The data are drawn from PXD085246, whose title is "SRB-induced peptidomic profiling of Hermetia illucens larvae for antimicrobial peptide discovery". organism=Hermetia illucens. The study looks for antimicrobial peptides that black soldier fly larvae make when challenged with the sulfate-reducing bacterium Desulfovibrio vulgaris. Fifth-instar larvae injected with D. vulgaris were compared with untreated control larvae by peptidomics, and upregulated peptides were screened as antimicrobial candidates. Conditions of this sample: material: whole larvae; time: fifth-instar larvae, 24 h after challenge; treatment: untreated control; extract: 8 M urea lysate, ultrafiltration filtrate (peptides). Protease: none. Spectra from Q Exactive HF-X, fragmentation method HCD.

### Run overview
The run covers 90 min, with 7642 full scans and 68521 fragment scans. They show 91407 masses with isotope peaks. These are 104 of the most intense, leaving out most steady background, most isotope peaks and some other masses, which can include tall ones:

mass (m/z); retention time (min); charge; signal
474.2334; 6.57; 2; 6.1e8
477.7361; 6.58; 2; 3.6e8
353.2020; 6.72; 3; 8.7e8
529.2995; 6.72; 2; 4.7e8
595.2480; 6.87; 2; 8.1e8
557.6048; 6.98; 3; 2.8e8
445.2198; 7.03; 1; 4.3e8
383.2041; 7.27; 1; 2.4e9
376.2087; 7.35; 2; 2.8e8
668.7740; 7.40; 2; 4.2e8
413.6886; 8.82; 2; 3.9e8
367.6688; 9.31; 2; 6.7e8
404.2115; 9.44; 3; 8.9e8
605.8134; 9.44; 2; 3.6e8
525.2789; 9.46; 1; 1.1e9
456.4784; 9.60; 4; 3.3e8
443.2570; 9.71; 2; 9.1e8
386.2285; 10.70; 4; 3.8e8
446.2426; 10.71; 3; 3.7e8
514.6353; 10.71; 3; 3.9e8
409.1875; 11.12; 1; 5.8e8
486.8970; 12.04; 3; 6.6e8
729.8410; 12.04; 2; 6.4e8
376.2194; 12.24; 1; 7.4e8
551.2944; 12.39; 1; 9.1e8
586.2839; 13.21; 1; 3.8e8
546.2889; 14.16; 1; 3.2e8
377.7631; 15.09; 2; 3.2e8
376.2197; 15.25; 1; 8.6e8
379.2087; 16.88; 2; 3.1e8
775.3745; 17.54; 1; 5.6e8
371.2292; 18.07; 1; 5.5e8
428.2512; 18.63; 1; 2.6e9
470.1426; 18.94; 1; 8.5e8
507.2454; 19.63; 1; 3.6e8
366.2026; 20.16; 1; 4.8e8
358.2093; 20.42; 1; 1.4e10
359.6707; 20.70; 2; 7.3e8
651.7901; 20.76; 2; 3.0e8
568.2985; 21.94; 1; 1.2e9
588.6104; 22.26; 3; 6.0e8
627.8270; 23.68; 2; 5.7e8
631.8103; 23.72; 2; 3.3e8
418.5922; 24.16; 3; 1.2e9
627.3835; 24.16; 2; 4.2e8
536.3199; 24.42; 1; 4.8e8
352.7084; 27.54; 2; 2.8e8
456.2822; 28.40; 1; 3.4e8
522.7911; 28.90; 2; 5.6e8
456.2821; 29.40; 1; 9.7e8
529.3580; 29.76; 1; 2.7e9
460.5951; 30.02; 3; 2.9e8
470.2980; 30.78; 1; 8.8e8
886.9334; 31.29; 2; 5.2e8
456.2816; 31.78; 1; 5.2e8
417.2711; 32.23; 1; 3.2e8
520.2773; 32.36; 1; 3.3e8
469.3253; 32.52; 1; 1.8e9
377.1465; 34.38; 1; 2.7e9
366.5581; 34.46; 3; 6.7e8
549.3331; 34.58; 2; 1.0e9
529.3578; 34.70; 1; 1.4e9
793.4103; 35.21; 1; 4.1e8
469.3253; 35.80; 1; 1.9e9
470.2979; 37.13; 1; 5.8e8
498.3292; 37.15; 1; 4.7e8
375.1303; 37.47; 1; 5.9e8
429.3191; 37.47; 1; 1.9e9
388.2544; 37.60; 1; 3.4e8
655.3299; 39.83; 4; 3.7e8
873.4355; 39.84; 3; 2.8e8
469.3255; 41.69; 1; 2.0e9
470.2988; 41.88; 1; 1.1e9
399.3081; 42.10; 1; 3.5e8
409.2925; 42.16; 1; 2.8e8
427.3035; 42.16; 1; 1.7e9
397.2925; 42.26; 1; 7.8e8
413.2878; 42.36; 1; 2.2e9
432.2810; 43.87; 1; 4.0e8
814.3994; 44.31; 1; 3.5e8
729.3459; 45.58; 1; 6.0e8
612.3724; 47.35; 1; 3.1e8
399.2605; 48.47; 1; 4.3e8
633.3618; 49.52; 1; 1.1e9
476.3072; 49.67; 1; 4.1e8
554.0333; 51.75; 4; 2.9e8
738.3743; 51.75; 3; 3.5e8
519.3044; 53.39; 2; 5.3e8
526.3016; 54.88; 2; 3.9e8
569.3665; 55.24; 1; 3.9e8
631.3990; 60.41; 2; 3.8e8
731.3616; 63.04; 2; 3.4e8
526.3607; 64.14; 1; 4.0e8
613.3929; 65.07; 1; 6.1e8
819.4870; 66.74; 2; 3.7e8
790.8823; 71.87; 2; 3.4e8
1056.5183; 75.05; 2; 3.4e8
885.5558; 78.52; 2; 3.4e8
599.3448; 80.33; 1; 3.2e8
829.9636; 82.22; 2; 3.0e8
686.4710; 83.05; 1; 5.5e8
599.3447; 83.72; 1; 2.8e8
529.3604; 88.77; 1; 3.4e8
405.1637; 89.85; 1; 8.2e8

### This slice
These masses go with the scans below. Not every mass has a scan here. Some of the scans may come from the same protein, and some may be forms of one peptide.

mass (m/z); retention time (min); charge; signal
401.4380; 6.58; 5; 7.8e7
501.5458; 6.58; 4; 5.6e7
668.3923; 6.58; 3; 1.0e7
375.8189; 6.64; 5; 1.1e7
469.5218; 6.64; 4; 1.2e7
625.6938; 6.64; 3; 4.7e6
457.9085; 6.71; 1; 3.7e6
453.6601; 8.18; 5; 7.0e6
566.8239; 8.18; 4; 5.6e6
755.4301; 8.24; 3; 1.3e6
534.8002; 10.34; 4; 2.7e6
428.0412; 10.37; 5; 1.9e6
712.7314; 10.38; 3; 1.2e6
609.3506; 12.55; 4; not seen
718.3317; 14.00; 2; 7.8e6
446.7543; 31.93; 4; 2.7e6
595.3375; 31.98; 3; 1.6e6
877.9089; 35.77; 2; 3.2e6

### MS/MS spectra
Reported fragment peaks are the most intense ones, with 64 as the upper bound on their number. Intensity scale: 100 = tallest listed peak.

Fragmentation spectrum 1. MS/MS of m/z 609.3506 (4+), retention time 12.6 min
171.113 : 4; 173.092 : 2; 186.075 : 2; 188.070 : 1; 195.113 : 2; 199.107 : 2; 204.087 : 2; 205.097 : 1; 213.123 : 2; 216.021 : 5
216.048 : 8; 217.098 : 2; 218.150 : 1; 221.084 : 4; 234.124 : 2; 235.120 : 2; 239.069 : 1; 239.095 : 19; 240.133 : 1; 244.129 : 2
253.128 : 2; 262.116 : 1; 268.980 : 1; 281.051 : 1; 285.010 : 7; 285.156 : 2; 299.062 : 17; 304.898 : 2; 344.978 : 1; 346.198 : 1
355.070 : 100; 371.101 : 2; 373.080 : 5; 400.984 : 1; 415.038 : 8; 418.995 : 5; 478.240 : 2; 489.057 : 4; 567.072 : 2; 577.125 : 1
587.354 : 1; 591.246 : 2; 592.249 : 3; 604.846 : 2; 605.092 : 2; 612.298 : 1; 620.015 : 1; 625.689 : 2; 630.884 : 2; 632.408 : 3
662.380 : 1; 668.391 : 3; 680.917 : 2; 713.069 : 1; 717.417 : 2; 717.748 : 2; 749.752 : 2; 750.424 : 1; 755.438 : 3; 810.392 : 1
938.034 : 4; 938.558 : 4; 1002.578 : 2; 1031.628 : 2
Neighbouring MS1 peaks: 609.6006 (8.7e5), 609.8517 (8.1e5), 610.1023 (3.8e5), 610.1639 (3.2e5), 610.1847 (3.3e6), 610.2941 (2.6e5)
Rank 1: AVNFKDASGGKVTKAAEKATKGKK 90%
Source protein: Elongation factor 1-alpha (HERILL_LOCUS476, A0A411NQB1)
Interpreted peaks: 171.11 is b2, 285.16 is b3, 587.35 is y18+++, 604.85 is prec-H2O++++, 605.09 is prec-NH3++++, 625.69 is y19+++, 630.88 is y12++, 632.41 is y6, 668.39 is y20+++, 717.42 is y21+++, 717.75 is y21+++ 13C, 938.03 is y19++, 1031.63 is y10

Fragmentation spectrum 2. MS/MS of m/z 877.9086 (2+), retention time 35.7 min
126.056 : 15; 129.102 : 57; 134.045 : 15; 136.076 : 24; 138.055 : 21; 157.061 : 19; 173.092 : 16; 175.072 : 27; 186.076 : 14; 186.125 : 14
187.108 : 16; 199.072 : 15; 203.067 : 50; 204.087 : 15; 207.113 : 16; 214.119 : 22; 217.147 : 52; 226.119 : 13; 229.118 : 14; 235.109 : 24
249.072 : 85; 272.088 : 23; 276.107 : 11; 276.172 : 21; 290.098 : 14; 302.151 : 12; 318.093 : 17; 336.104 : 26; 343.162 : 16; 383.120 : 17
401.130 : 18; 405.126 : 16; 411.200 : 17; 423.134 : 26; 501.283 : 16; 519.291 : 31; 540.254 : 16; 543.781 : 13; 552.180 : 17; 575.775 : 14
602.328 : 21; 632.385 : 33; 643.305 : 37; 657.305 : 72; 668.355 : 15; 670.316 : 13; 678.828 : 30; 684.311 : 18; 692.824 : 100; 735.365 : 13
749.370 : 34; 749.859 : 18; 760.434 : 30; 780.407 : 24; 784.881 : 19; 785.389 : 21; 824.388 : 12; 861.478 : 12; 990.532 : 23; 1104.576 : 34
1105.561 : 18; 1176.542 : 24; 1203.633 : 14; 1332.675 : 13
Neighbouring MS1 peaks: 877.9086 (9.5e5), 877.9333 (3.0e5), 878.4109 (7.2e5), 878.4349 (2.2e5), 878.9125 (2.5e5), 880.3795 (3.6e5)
Rank 1: ATFKALQTENVESSDD 99%
Source protein: Large ribosomal subunit protein eL31 (HERILL_LOCUS11900, A0A7R8YYD6)
Interpreted peaks: 134.05 is y1, 173.09 is b2, 249.07 is y2, 272.09 is internal-SSD-H2O, 290.10 is internal-SSD, 302.15 is b3-H2O, 318.09 is y3-H2O, 336.10 is y3, 343.16 is internal-ENV, 405.13 is y4-H2O, 423.13 is y4, 501.28 is b5-H2O, 519.29 is b5, 543.78 is b10-H2O++, 552.18 is y5, 602.33 is b11++, 632.39 is b6, 760.43 is b7, 861.48 is b8, 990.53 is b9, 1104.58 is b10, 1203.63 is b11, 1332.68 is b12

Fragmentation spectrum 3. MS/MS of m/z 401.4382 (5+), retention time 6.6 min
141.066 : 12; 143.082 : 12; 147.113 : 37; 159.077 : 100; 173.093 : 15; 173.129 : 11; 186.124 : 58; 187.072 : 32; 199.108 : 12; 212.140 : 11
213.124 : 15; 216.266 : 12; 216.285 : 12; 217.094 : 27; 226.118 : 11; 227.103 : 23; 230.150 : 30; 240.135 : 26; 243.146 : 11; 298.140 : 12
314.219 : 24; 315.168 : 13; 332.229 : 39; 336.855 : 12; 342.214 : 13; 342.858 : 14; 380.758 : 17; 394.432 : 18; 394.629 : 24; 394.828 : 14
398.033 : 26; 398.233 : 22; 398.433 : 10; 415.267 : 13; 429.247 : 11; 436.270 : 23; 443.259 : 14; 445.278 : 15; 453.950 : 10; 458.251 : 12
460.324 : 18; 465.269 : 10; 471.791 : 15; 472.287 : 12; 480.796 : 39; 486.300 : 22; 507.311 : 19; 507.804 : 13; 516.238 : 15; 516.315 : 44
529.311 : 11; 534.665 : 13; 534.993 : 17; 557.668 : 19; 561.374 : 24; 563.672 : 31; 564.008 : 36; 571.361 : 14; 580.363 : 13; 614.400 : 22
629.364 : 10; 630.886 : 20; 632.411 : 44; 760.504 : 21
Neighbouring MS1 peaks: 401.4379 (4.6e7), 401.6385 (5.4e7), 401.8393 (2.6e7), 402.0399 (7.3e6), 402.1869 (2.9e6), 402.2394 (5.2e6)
Rank 1: KDASGGKVTKAAEKATKGKK 99%
Source protein: Elongation factor 1-alpha (HERILL_LOCUS476, A0A411NQB1)
Interpreted peaks: 141.07 is internal-AS-H2O, 143.08 is internal-AA, 147.11 is y1, 159.08 is internal-AS, 173.09 is internal-AT, 186.12 is internal-GK, 187.07 is internal-DA, 212.14 is internal-TK-H2O, 226.12 is b2-H2O, 227.10 is b2-NH3, 230.15 is internal-TK, 243.15 is internal-GGK, 298.14 is b3-NH3, 314.22 is y3-H2O, 315.17 is b3, 332.23 is y3, 342.21 is internal-GGKV, 380.76 is y7++, 398.03 is prec-NH3^5, 398.23 is prec-NH3^5 13C, 398.43 is prec-NH3^5 13C2, 415.27 is internal-TKGK, 436.27 is y8-H2O++, 445.28 is y8++, 453.95 is y13+++, 460.32 is y4, 471.79 is y9-H2O++, 472.29 is y9-NH3++, 480.80 is y9++, 507.31 is y10-H2O++, 507.80 is y10-NH3++, 516.24 is b6, 516.32 is y10++, 534.67 is y16+++, 561.37 is y5, 563.67 is y17+++, 564.01 is y17+++ 13C, 571.36 is y11-H2O++, 580.36 is y11++, 614.40 is y6-H2O, 630.89 is y12++, 632.41 is y6, 760.50 is y7

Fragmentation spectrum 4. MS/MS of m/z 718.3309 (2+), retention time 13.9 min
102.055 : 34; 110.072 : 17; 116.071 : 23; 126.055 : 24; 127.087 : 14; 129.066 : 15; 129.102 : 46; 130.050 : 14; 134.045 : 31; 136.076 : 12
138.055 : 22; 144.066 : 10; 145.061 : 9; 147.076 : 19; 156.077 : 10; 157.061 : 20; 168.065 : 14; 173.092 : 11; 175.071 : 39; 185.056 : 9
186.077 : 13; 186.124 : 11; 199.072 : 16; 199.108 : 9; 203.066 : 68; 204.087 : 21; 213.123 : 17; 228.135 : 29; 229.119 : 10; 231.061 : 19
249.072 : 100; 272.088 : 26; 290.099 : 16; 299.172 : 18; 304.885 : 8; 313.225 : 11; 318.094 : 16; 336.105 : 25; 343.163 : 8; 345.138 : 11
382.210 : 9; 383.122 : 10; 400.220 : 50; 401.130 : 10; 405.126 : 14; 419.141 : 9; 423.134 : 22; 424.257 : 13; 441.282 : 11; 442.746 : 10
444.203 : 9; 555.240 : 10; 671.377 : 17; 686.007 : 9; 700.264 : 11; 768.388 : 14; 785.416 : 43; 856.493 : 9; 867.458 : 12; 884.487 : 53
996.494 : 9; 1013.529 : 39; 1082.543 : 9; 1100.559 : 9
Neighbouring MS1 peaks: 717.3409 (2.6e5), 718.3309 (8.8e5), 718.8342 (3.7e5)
Relative to scan 2, this peptide measures about 319.16 Da lighter. Shared peaks include scan 2's y1, y2, y3 and y4. Moved by the same mass: scan 2's b6 to 313.23 (b3 here), b7 to 441.28 (b4 here), b9 to 671.38 (b6 here), b10 to 785.42 (b7 here), b11 to 884.49 (b8 here).
Rank 1: KALQTENVESSDD 99%
Source protein: Large ribosomal subunit protein eL31 (HERILL_LOCUS11900, A0A7R8YYD6)
Interpreted peaks: 102.06 is immonium E, 134.05 is y1, 231.06 is y2-H2O, 249.07 is y2, 272.09 is internal-SSD-H2O, 290.10 is internal-SSD, 313.23 is b3, 318.09 is y3-H2O, 336.11 is y3, 343.16 is internal-ENV, 405.13 is y4-H2O, 419.14 is internal-ESSD, 423.13 is y4, 424.26 is b4-NH3, 441.28 is b4, 442.75 is b8++, 671.38 is b6, 768.39 is b7-NH3, 785.42 is b7, 856.49 is a8, 867.46 is b8-NH3, 884.49 is b8, 996.49 is b9-NH3, 1013.53 is b9, 1082.54 is b10-H2O, 1100.56 is b10

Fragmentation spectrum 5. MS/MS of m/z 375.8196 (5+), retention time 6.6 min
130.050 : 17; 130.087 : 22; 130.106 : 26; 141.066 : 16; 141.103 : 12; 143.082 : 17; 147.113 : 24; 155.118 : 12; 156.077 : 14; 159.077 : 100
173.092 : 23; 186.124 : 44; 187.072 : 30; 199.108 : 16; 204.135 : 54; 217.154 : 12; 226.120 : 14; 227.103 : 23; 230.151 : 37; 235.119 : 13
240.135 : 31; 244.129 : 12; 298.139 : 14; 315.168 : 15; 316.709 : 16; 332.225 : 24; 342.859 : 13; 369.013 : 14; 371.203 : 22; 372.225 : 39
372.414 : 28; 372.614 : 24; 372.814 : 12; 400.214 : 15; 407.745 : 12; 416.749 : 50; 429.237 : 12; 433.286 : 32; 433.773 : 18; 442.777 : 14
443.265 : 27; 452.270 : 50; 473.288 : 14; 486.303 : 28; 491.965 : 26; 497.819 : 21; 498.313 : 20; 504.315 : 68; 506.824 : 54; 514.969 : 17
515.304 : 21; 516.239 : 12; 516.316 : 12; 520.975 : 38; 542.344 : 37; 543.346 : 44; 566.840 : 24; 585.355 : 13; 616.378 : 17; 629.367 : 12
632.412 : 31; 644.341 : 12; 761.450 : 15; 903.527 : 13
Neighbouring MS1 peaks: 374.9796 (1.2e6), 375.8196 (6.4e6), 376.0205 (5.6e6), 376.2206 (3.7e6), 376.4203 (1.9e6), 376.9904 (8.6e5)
Against scan 3, the neutral mass is about 128.09 Da lighter. Recurring here: scan 3's b3, b6 and y1. Moved by the same mass, divided by the ion's charge: scan 3's y3 to 204.14 (y2 here), y4 to 332.23 (y3 here), y6 to 504.32 (y5 here), y7 to 632.41 (y6 here), y7++ to 316.71 (y6++ here).
Rank 1: KDASGGKVTKAAEKATKGK 99%
Source protein: Elongation factor 1-alpha (HERILL_LOCUS476, A0A411NQB1)
Interpreted peaks: 130.09 is y1-NH3, 141.07 is internal-AS-H2O, 143.08 is internal-AA, 147.11 is y1, 159.08 is internal-AS, 173.09 is internal-AT, 186.12 is y2-H2O, 187.07 is internal-DA, 204.14 is y2, 226.12 is b2-H2O, 227.10 is b2-NH3, 230.15 is internal-TK, 244.13 is b2, 298.14 is b3-NH3, 315.17 is b3, 316.71 is y6++, 332.23 is y3, 372.23 is y7-H2O++, 372.41 is prec-NH3^5, 372.61 is prec-NH3^5 13C, 372.81 is prec-NH3^5 13C2, 407.75 is y8-H2O++, 416.75 is y8++, 443.27 is y9-H2O++, 452.27 is y9++, 486.30 is y5-H2O, 491.97 is y15+++, 504.32 is y5, 516.24 is b6, 516.32 is y10++, 520.98 is y16+++, 566.84 is y11++, 616.38 is y12++, 632.41 is y6, 644.34 is b7, 761.45 is y7, 903.53 is y9

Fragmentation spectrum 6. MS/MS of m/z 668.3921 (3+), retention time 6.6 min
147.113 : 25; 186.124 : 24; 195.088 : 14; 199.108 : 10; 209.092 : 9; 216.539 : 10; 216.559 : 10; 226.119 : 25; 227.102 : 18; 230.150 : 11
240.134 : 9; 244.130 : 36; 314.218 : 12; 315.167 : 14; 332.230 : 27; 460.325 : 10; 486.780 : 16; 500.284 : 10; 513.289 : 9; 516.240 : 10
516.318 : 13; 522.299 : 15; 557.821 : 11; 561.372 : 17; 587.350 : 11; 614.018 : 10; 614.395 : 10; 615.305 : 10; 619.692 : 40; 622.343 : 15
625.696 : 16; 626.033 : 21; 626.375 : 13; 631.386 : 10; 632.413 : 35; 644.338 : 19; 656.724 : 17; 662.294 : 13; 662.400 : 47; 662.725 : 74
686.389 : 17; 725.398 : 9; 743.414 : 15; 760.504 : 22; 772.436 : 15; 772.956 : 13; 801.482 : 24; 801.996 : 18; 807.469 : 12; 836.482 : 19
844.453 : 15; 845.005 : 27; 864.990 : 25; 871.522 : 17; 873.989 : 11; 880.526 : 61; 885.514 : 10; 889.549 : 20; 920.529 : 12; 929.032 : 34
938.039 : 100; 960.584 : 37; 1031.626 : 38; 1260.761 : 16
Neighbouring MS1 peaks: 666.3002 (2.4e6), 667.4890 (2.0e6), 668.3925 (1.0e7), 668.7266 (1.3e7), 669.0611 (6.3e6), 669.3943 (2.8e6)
The same neutral mass as scan 3, in a different charge state and at about the same time. Shared peaks include scan 3's b6, y1, y3, y4, y5, y6, y7 and y10++.
Rank 1: KDASGGKVTKAAEKATKGKK 99%
Source protein: Elongation factor 1-alpha (HERILL_LOCUS476, A0A411NQB1)
Interpreted peaks: 147.11 is y1, 186.12 is internal-GK, 226.12 is b2-H2O, 227.10 is b2-NH3, 230.15 is internal-TK, 244.13 is b2, 314.22 is y3-H2O, 315.17 is b3, 332.23 is y3, 460.33 is y4, 486.78 is b10++, 513.29 is b11-H2O++, 516.24 is b6, 516.32 is y10++, 522.30 is b11++, 557.82 is b12++, 561.37 is y5, 587.35 is y18+++, 614.40 is y6-H2O, 622.34 is b13++, 625.70 is y19+++, 626.03 is y19+++ 13C, 632.41 is y6, 644.34 is b7, 662.40 is prec-H2O+++, 662.73 is prec-NH3+++, 686.39 is b14++, 725.40 is b8-H2O, 743.41 is b8, 760.50 is y7, 772.44 is b16++, 801.48 is y16++, 836.48 is b17++, 844.45 is b9, 845.01 is y17++, 864.99 is b18++, 880.53 is y18++, 889.55 is y8, 920.53 is b19-NH3++, 929.03 is b19++, 938.04 is y19++, 960.58 is y9, 1031.63 is y10, 1260.76 is y12

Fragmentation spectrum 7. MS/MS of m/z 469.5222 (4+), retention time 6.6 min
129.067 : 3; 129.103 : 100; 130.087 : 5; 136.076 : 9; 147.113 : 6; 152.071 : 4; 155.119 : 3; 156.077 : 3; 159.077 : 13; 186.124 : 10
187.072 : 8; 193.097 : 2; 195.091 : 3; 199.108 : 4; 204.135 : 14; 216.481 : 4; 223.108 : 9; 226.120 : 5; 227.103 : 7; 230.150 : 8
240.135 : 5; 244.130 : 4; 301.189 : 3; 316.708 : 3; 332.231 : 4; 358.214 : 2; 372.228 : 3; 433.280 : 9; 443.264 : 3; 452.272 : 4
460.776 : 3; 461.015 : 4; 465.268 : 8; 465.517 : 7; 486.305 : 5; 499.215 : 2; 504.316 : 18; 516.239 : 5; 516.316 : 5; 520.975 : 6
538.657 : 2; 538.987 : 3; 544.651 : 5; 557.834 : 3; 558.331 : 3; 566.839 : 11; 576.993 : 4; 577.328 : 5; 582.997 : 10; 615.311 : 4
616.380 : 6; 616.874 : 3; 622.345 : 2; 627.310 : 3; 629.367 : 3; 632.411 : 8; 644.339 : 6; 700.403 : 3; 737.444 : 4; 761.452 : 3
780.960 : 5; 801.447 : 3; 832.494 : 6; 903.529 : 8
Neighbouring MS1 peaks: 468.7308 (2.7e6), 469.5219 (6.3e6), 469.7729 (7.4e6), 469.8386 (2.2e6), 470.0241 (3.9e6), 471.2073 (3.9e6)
Same neutral mass as scan 5, at another charge and at about the same time. The peaks in common include scan 5's y6++, y7, y9, y9++, y10++, y11++, y12++ and y16+++.
Rank 1: KDASGGKVTKAAEKATKGK 99%
Source protein: Elongation factor 1-alpha (HERILL_LOCUS476, A0A411NQB1)
Interpreted peaks: 129.10 is y1-H2O, 130.09 is y1-NH3, 147.11 is y1, 159.08 is internal-AS, 186.12 is y2-H2O, 187.07 is internal-DA, 204.14 is y2, 226.12 is b2-H2O, 227.10 is b2-NH3, 230.15 is internal-TK, 244.13 is b2, 301.19 is internal-TKA, 316.71 is y6++, 332.23 is y3, 372.23 is y7-H2O++, 433.28 is y4, 443.26 is y9-H2O++, 452.27 is y9++, 465.27 is prec-NH3++++, 465.52 is prec-NH3++++ 13C, 486.31 is y5-H2O, 499.22 is b6-NH3, 504.32 is y5, 516.24 is b6, 516.32 is y10++, 520.98 is y16+++, 544.65 is y17+++, 557.83 is y11-H2O++, 558.33 is y11-NH3++, 566.84 is y11++, 576.99 is b18+++, 577.33 is b18+++ 13C, 583.00 is y18+++, 616.38 is y12++, 627.31 is b7-NH3, 632.41 is y6, 644.34 is b7, 737.44 is y15++, 761.45 is y7, 780.96 is y16++, 832.49 is y8, 903.53 is y9

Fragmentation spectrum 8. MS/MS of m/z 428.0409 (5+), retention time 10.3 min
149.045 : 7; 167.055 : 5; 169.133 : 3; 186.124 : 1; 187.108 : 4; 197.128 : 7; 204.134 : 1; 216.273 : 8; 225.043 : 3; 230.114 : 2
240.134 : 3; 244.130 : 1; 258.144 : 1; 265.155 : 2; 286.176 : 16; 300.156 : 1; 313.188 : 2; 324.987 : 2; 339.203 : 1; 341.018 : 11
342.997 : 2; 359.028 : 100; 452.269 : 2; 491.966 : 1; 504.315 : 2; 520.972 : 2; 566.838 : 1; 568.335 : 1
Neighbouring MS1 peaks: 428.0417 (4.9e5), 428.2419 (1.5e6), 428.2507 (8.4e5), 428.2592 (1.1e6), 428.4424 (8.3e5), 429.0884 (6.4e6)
Relative to scan 5, this peptide measures about 261.11 Da heavier. The peaks in common include that scan's y2, y5, y9++, y11++, y15+++ and y16+++.
Rank 1: NFKDASGGKVTKAAEKATKGK 90%
Source protein: Elongation factor 1-alpha (HERILL_LOCUS476, A0A411NQB1)
Interpreted peaks: 186.12 is y2-H2O, 187.11 is y2-NH3, 204.13 is y2, 452.27 is y9++, 491.97 is y15+++, 504.32 is y5, 520.97 is y16+++, 566.84 is y11++

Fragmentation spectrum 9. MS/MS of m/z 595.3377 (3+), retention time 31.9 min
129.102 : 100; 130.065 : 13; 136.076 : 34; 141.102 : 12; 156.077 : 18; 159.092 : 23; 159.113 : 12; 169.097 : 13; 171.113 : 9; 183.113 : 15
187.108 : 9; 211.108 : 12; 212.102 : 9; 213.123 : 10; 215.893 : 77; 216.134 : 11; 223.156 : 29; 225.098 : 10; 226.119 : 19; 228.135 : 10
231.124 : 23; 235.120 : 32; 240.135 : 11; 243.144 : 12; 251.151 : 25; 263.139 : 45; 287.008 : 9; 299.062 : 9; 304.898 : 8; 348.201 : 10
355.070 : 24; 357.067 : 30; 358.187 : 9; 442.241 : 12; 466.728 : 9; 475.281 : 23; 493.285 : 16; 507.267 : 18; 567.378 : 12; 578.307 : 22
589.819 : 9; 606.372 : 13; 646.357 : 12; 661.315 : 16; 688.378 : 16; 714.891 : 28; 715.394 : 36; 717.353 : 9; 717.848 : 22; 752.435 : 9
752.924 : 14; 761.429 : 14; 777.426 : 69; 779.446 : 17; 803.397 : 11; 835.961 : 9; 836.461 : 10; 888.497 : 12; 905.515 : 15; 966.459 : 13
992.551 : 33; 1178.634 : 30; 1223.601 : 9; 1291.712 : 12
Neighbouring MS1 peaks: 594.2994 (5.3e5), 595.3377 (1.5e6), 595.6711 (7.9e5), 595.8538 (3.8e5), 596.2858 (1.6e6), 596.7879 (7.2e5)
Rank 1: LNKHIWSKGIRSTPF 99%
Source protein: Large ribosomal subunit protein eL31 (HERILL_LOCUS11900, A0A7R8YYD6)
Interpreted peaks: 159.09 is immonium W, 211.11 is b2-NH3, 228.14 is b2, 263.14 is y2, 442.24 is internal-RSTP, 475.28 is b4-H2O, 493.29 is b4, 589.82 is y10++, 606.37 is b5, 646.36 is y11++, 714.89 is y12++, 715.39 is y12++ 13C, 752.44 is b13-H2O++, 752.92 is b13-NH3++, 761.43 is b13++, 777.43 is y7, 835.96 is y14++, 836.46 is y14++ 13C, 888.50 is y8-NH3, 905.52 is y8, 992.55 is y9, 1178.63 is y10, 1291.71 is y11

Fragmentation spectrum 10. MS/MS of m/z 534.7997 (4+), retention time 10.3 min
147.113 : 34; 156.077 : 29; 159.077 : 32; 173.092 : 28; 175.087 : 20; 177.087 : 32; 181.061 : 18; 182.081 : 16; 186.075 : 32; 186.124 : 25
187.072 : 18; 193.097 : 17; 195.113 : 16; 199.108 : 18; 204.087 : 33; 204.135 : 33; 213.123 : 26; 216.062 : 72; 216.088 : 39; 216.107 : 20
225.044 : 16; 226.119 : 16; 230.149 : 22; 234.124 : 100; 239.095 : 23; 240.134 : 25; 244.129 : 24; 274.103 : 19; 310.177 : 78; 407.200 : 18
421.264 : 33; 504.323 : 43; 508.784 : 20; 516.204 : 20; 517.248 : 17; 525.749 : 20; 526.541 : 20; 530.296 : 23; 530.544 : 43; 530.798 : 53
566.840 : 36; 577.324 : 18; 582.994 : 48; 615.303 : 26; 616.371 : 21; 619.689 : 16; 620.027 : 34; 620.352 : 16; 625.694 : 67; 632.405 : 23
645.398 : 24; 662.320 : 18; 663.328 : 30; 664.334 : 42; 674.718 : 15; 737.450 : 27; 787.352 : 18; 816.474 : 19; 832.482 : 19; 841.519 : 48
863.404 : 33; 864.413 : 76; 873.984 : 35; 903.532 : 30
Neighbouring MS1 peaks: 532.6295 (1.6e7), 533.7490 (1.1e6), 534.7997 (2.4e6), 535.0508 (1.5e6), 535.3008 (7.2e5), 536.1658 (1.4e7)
Same neutral mass as scan 8, in a different charge state and at about the same time. The peaks in common include scan 8's y2, y5 and y11++.
Rank 1: NFKDASGGKVTKAAEKATKGK 99%
Source protein: Elongation factor 1-alpha (HERILL_LOCUS476, A0A411NQB1)
Interpreted peaks: 147.11 is y1, 186.12 is y2-H2O, 204.14 is y2, 234.12 is a2, 274.10 is internal-DAS, 504.32 is y5, 530.30 is prec-H2O++++, 530.54 is prec-NH3++++, 530.80 is prec-NH3++++ 13C, 566.84 is y11++, 582.99 is y18+++, 616.37 is y12++, 625.69 is y19+++, 632.41 is y6, 674.72 is y20+++, 737.45 is y15++, 816.47 is y17++, 832.48 is y8, 873.98 is y18++, 903.53 is y9

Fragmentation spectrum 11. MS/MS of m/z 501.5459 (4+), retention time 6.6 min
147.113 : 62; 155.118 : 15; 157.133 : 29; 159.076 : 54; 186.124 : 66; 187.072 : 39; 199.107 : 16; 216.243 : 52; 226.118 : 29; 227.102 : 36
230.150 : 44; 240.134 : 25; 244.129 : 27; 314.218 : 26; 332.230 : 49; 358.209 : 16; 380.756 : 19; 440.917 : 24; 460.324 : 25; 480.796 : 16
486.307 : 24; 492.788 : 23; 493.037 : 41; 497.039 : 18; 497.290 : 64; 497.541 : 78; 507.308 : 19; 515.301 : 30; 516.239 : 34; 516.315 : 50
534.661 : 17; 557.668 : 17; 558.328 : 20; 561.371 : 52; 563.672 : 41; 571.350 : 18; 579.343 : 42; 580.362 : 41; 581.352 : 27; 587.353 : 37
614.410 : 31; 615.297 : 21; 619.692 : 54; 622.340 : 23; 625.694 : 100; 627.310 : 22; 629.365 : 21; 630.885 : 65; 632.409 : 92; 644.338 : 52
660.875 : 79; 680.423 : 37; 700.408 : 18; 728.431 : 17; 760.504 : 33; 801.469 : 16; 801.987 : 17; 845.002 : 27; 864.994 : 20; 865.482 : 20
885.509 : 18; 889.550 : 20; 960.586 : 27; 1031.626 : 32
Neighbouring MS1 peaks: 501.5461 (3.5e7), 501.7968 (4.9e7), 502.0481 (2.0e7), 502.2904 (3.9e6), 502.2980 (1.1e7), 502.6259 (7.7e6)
Same neutral mass as scan 6, in a different charge state and at about the same time. Recurring here: that scan's y7, y8, y9, y10, y10++, y17++, y18+++ and y19+++.
Rank 1: KDASGGKVTKAAEKATKGKK 99%
Source protein: Elongation factor 1-alpha (HERILL_LOCUS476, A0A411NQB1)
Interpreted peaks: 147.11 is y1, 159.08 is internal-AS, 186.12 is internal-GK, 187.07 is internal-DA, 226.12 is b2-H2O, 227.10 is b2-NH3, 230.15 is internal-TK, 244.13 is b2, 314.22 is y3-H2O, 332.23 is y3, 358.21 is internal-ATKG, 380.76 is y7++, 460.32 is y4, 480.80 is y9++, 497.04 is prec-H2O++++, 497.29 is prec-NH3++++, 497.54 is prec-NH3++++ 13C, 507.31 is y10-H2O++, 516.24 is b6, 516.32 is y10++, 534.66 is y16+++, 561.37 is y5, 563.67 is y17+++, 580.36 is y11++, 587.35 is y18+++, 619.69 is b19+++, 622.34 is b13++, 625.69 is y19+++, 627.31 is b7-NH3, 630.89 is y12++, 632.41 is y6, 644.34 is b7, 680.42 is y13++, 760.50 is y7, 845.00 is y17++, 889.55 is y8, 960.59 is y9, 1031.63 is y10

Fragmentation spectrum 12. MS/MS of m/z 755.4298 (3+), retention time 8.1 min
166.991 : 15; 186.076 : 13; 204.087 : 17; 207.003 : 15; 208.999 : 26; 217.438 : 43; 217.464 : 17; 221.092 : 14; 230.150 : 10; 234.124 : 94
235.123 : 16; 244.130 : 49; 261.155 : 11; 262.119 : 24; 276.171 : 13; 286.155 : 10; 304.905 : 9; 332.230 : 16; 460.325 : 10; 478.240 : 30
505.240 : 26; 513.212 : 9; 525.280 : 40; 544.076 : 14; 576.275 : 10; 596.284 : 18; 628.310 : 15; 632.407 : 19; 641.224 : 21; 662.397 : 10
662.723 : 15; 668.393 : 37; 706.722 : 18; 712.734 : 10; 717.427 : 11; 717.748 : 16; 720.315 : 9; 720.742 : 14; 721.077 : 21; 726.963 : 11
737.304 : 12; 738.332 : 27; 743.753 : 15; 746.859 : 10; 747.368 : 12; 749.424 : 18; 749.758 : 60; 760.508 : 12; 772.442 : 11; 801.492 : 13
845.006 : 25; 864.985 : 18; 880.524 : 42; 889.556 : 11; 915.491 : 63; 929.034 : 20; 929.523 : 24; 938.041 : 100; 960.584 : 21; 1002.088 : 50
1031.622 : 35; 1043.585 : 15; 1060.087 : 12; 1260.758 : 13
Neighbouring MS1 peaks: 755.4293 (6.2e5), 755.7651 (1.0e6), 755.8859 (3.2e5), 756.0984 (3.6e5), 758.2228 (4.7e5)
Relative to scan 10, the neutral mass is about 128.10 Da heavier. Shifted by that mass: scan 10's y2 to 332.23 (y3 here), y5 to 632.41 (y6 here), y6 to 760.51 (y7 here), y8 to 960.58 (y9 here), y9 to 1031.62 (y10 here).
Rank 1: NFKDASGGKVTKAAEKATKGKK 99%
Source protein: Elongation factor 1-alpha (HERILL_LOCUS476, A0A411NQB1)
Interpreted peaks: 230.15 is internal-TK, 234.12 is a2, 244.13 is internal-KD, 262.12 is b2, 276.17 is internal-FK, 332.23 is y3, 460.33 is y4, 505.24 is b4, 576.28 is b5, 632.41 is y6, 668.39 is y20+++, 749.42 is prec-H2O+++, 749.76 is prec-NH3+++, 760.51 is y7, 801.49 is y16++, 845.01 is y17++, 880.52 is y18++, 889.56 is y8, 929.03 is y19-H2O++, 929.52 is y19-NH3++, 938.04 is y19++, 960.58 is y9, 1002.09 is y20++, 1031.62 is y10, 1260.76 is y12

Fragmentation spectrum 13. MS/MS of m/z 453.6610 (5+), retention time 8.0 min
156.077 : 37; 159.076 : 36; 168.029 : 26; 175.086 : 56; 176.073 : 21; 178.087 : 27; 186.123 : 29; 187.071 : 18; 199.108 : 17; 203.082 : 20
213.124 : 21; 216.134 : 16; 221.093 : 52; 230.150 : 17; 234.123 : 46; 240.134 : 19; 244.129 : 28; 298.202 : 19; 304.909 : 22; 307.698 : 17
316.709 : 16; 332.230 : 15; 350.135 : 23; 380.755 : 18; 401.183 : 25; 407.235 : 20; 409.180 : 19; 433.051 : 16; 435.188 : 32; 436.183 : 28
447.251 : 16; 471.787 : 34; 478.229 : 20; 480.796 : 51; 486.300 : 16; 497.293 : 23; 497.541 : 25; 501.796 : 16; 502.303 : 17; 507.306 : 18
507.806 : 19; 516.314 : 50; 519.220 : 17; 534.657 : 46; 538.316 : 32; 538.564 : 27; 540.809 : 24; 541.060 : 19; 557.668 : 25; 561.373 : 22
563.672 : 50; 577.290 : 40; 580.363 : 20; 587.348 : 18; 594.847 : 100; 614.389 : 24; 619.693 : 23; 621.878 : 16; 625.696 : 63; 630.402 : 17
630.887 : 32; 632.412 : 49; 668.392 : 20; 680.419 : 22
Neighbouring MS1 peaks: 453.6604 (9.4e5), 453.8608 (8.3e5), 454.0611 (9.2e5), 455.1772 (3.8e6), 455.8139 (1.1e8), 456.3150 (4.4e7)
The same neutral mass as scan 12, at another charge and at about the same time. Recurring here: that scan's y3, y6 and y20+++.
Rank 1: NFKDASGGKVTKAAEKATKGKK 99%
Source protein: Elongation factor 1-alpha (HERILL_LOCUS476, A0A411NQB1)
Interpreted peaks: 234.12 is a2, 316.71 is y6++, 332.23 is y3, 380.76 is y7++, 471.79 is y9-H2O++, 480.80 is y9++, 507.31 is y10-H2O++, 507.81 is y10-NH3++, 516.31 is y10++, 534.66 is y16+++, 561.37 is y5, 563.67 is y17+++, 580.36 is y11++, 587.35 is y18+++, 621.88 is y12-H2O++, 625.70 is y19+++, 630.89 is y12++, 632.41 is y6, 668.39 is y20+++, 680.42 is y13++

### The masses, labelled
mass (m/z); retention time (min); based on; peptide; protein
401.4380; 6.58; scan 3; KDASGGKVTKAAEKATKGKK; Elongation factor 1-alpha (A0A411NQB1)
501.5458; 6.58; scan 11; KDASGGKVTKAAEKATKGKK; Elongation factor 1-alpha (A0A411NQB1)
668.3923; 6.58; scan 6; KDASGGKVTKAAEKATKGKK; Elongation factor 1-alpha (A0A411NQB1)
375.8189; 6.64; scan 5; KDASGGKVTKAAEKATKGK; Elongation factor 1-alpha (A0A411NQB1)
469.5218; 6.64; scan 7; KDASGGKVTKAAEKATKGK; Elongation factor 1-alpha (A0A411NQB1)
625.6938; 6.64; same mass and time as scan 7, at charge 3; KDASGGKVTKAAEKATKGK; Elongation factor 1-alpha (A0A411NQB1)
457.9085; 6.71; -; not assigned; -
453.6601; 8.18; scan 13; NFKDASGGKVTKAAEKATKGKK; Elongation factor 1-alpha (A0A411NQB1)
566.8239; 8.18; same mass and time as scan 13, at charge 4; NFKDASGGKVTKAAEKATKGKK; Elongation factor 1-alpha (A0A411NQB1)
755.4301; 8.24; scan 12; NFKDASGGKVTKAAEKATKGKK; Elongation factor 1-alpha (A0A411NQB1)
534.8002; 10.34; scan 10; NFKDASGGKVTKAAEKATKGK; Elongation factor 1-alpha (A0A411NQB1)
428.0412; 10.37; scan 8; NFKDASGGKVTKAAEKATKGK; Elongation factor 1-alpha (A0A411NQB1)
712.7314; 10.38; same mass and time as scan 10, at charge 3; NFKDASGGKVTKAAEKATKGK; Elongation factor 1-alpha (A0A411NQB1)
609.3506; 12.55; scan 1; AVNFKDASGGKVTKAAEKATKGKK; Elongation factor 1-alpha (A0A411NQB1)
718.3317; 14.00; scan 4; KALQTENVESSDD; Large ribosomal subunit protein eL31 (A0A7R8YYD6)
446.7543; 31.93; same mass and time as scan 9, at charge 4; LNKHIWSKGIRSTPF; Large ribosomal subunit protein eL31 (A0A7R8YYD6)
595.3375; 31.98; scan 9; LNKHIWSKGIRSTPF; Large ribosomal subunit protein eL31 (A0A7R8YYD6)
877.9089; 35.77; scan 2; ATFKALQTENVESSDD; Large ribosomal subunit protein eL31 (A0A7R8YYD6)

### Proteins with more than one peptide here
- Scans 1, 3, 5, 6, 7, 8, 10, 11, 12 and 13: 5 peptides of Elongation factor 1-alpha (HERILL_LOCUS476, A0A411NQB1). These scans cover residues 440-463 of its 463 residues.
- Scans 2, 4 and 9: 3 peptides of Large ribosomal subunit protein eL31 (HERILL_LOCUS11900, A0A7R8YYD6). These scans cover residues 12-26 and 56-71 of its 71 residues.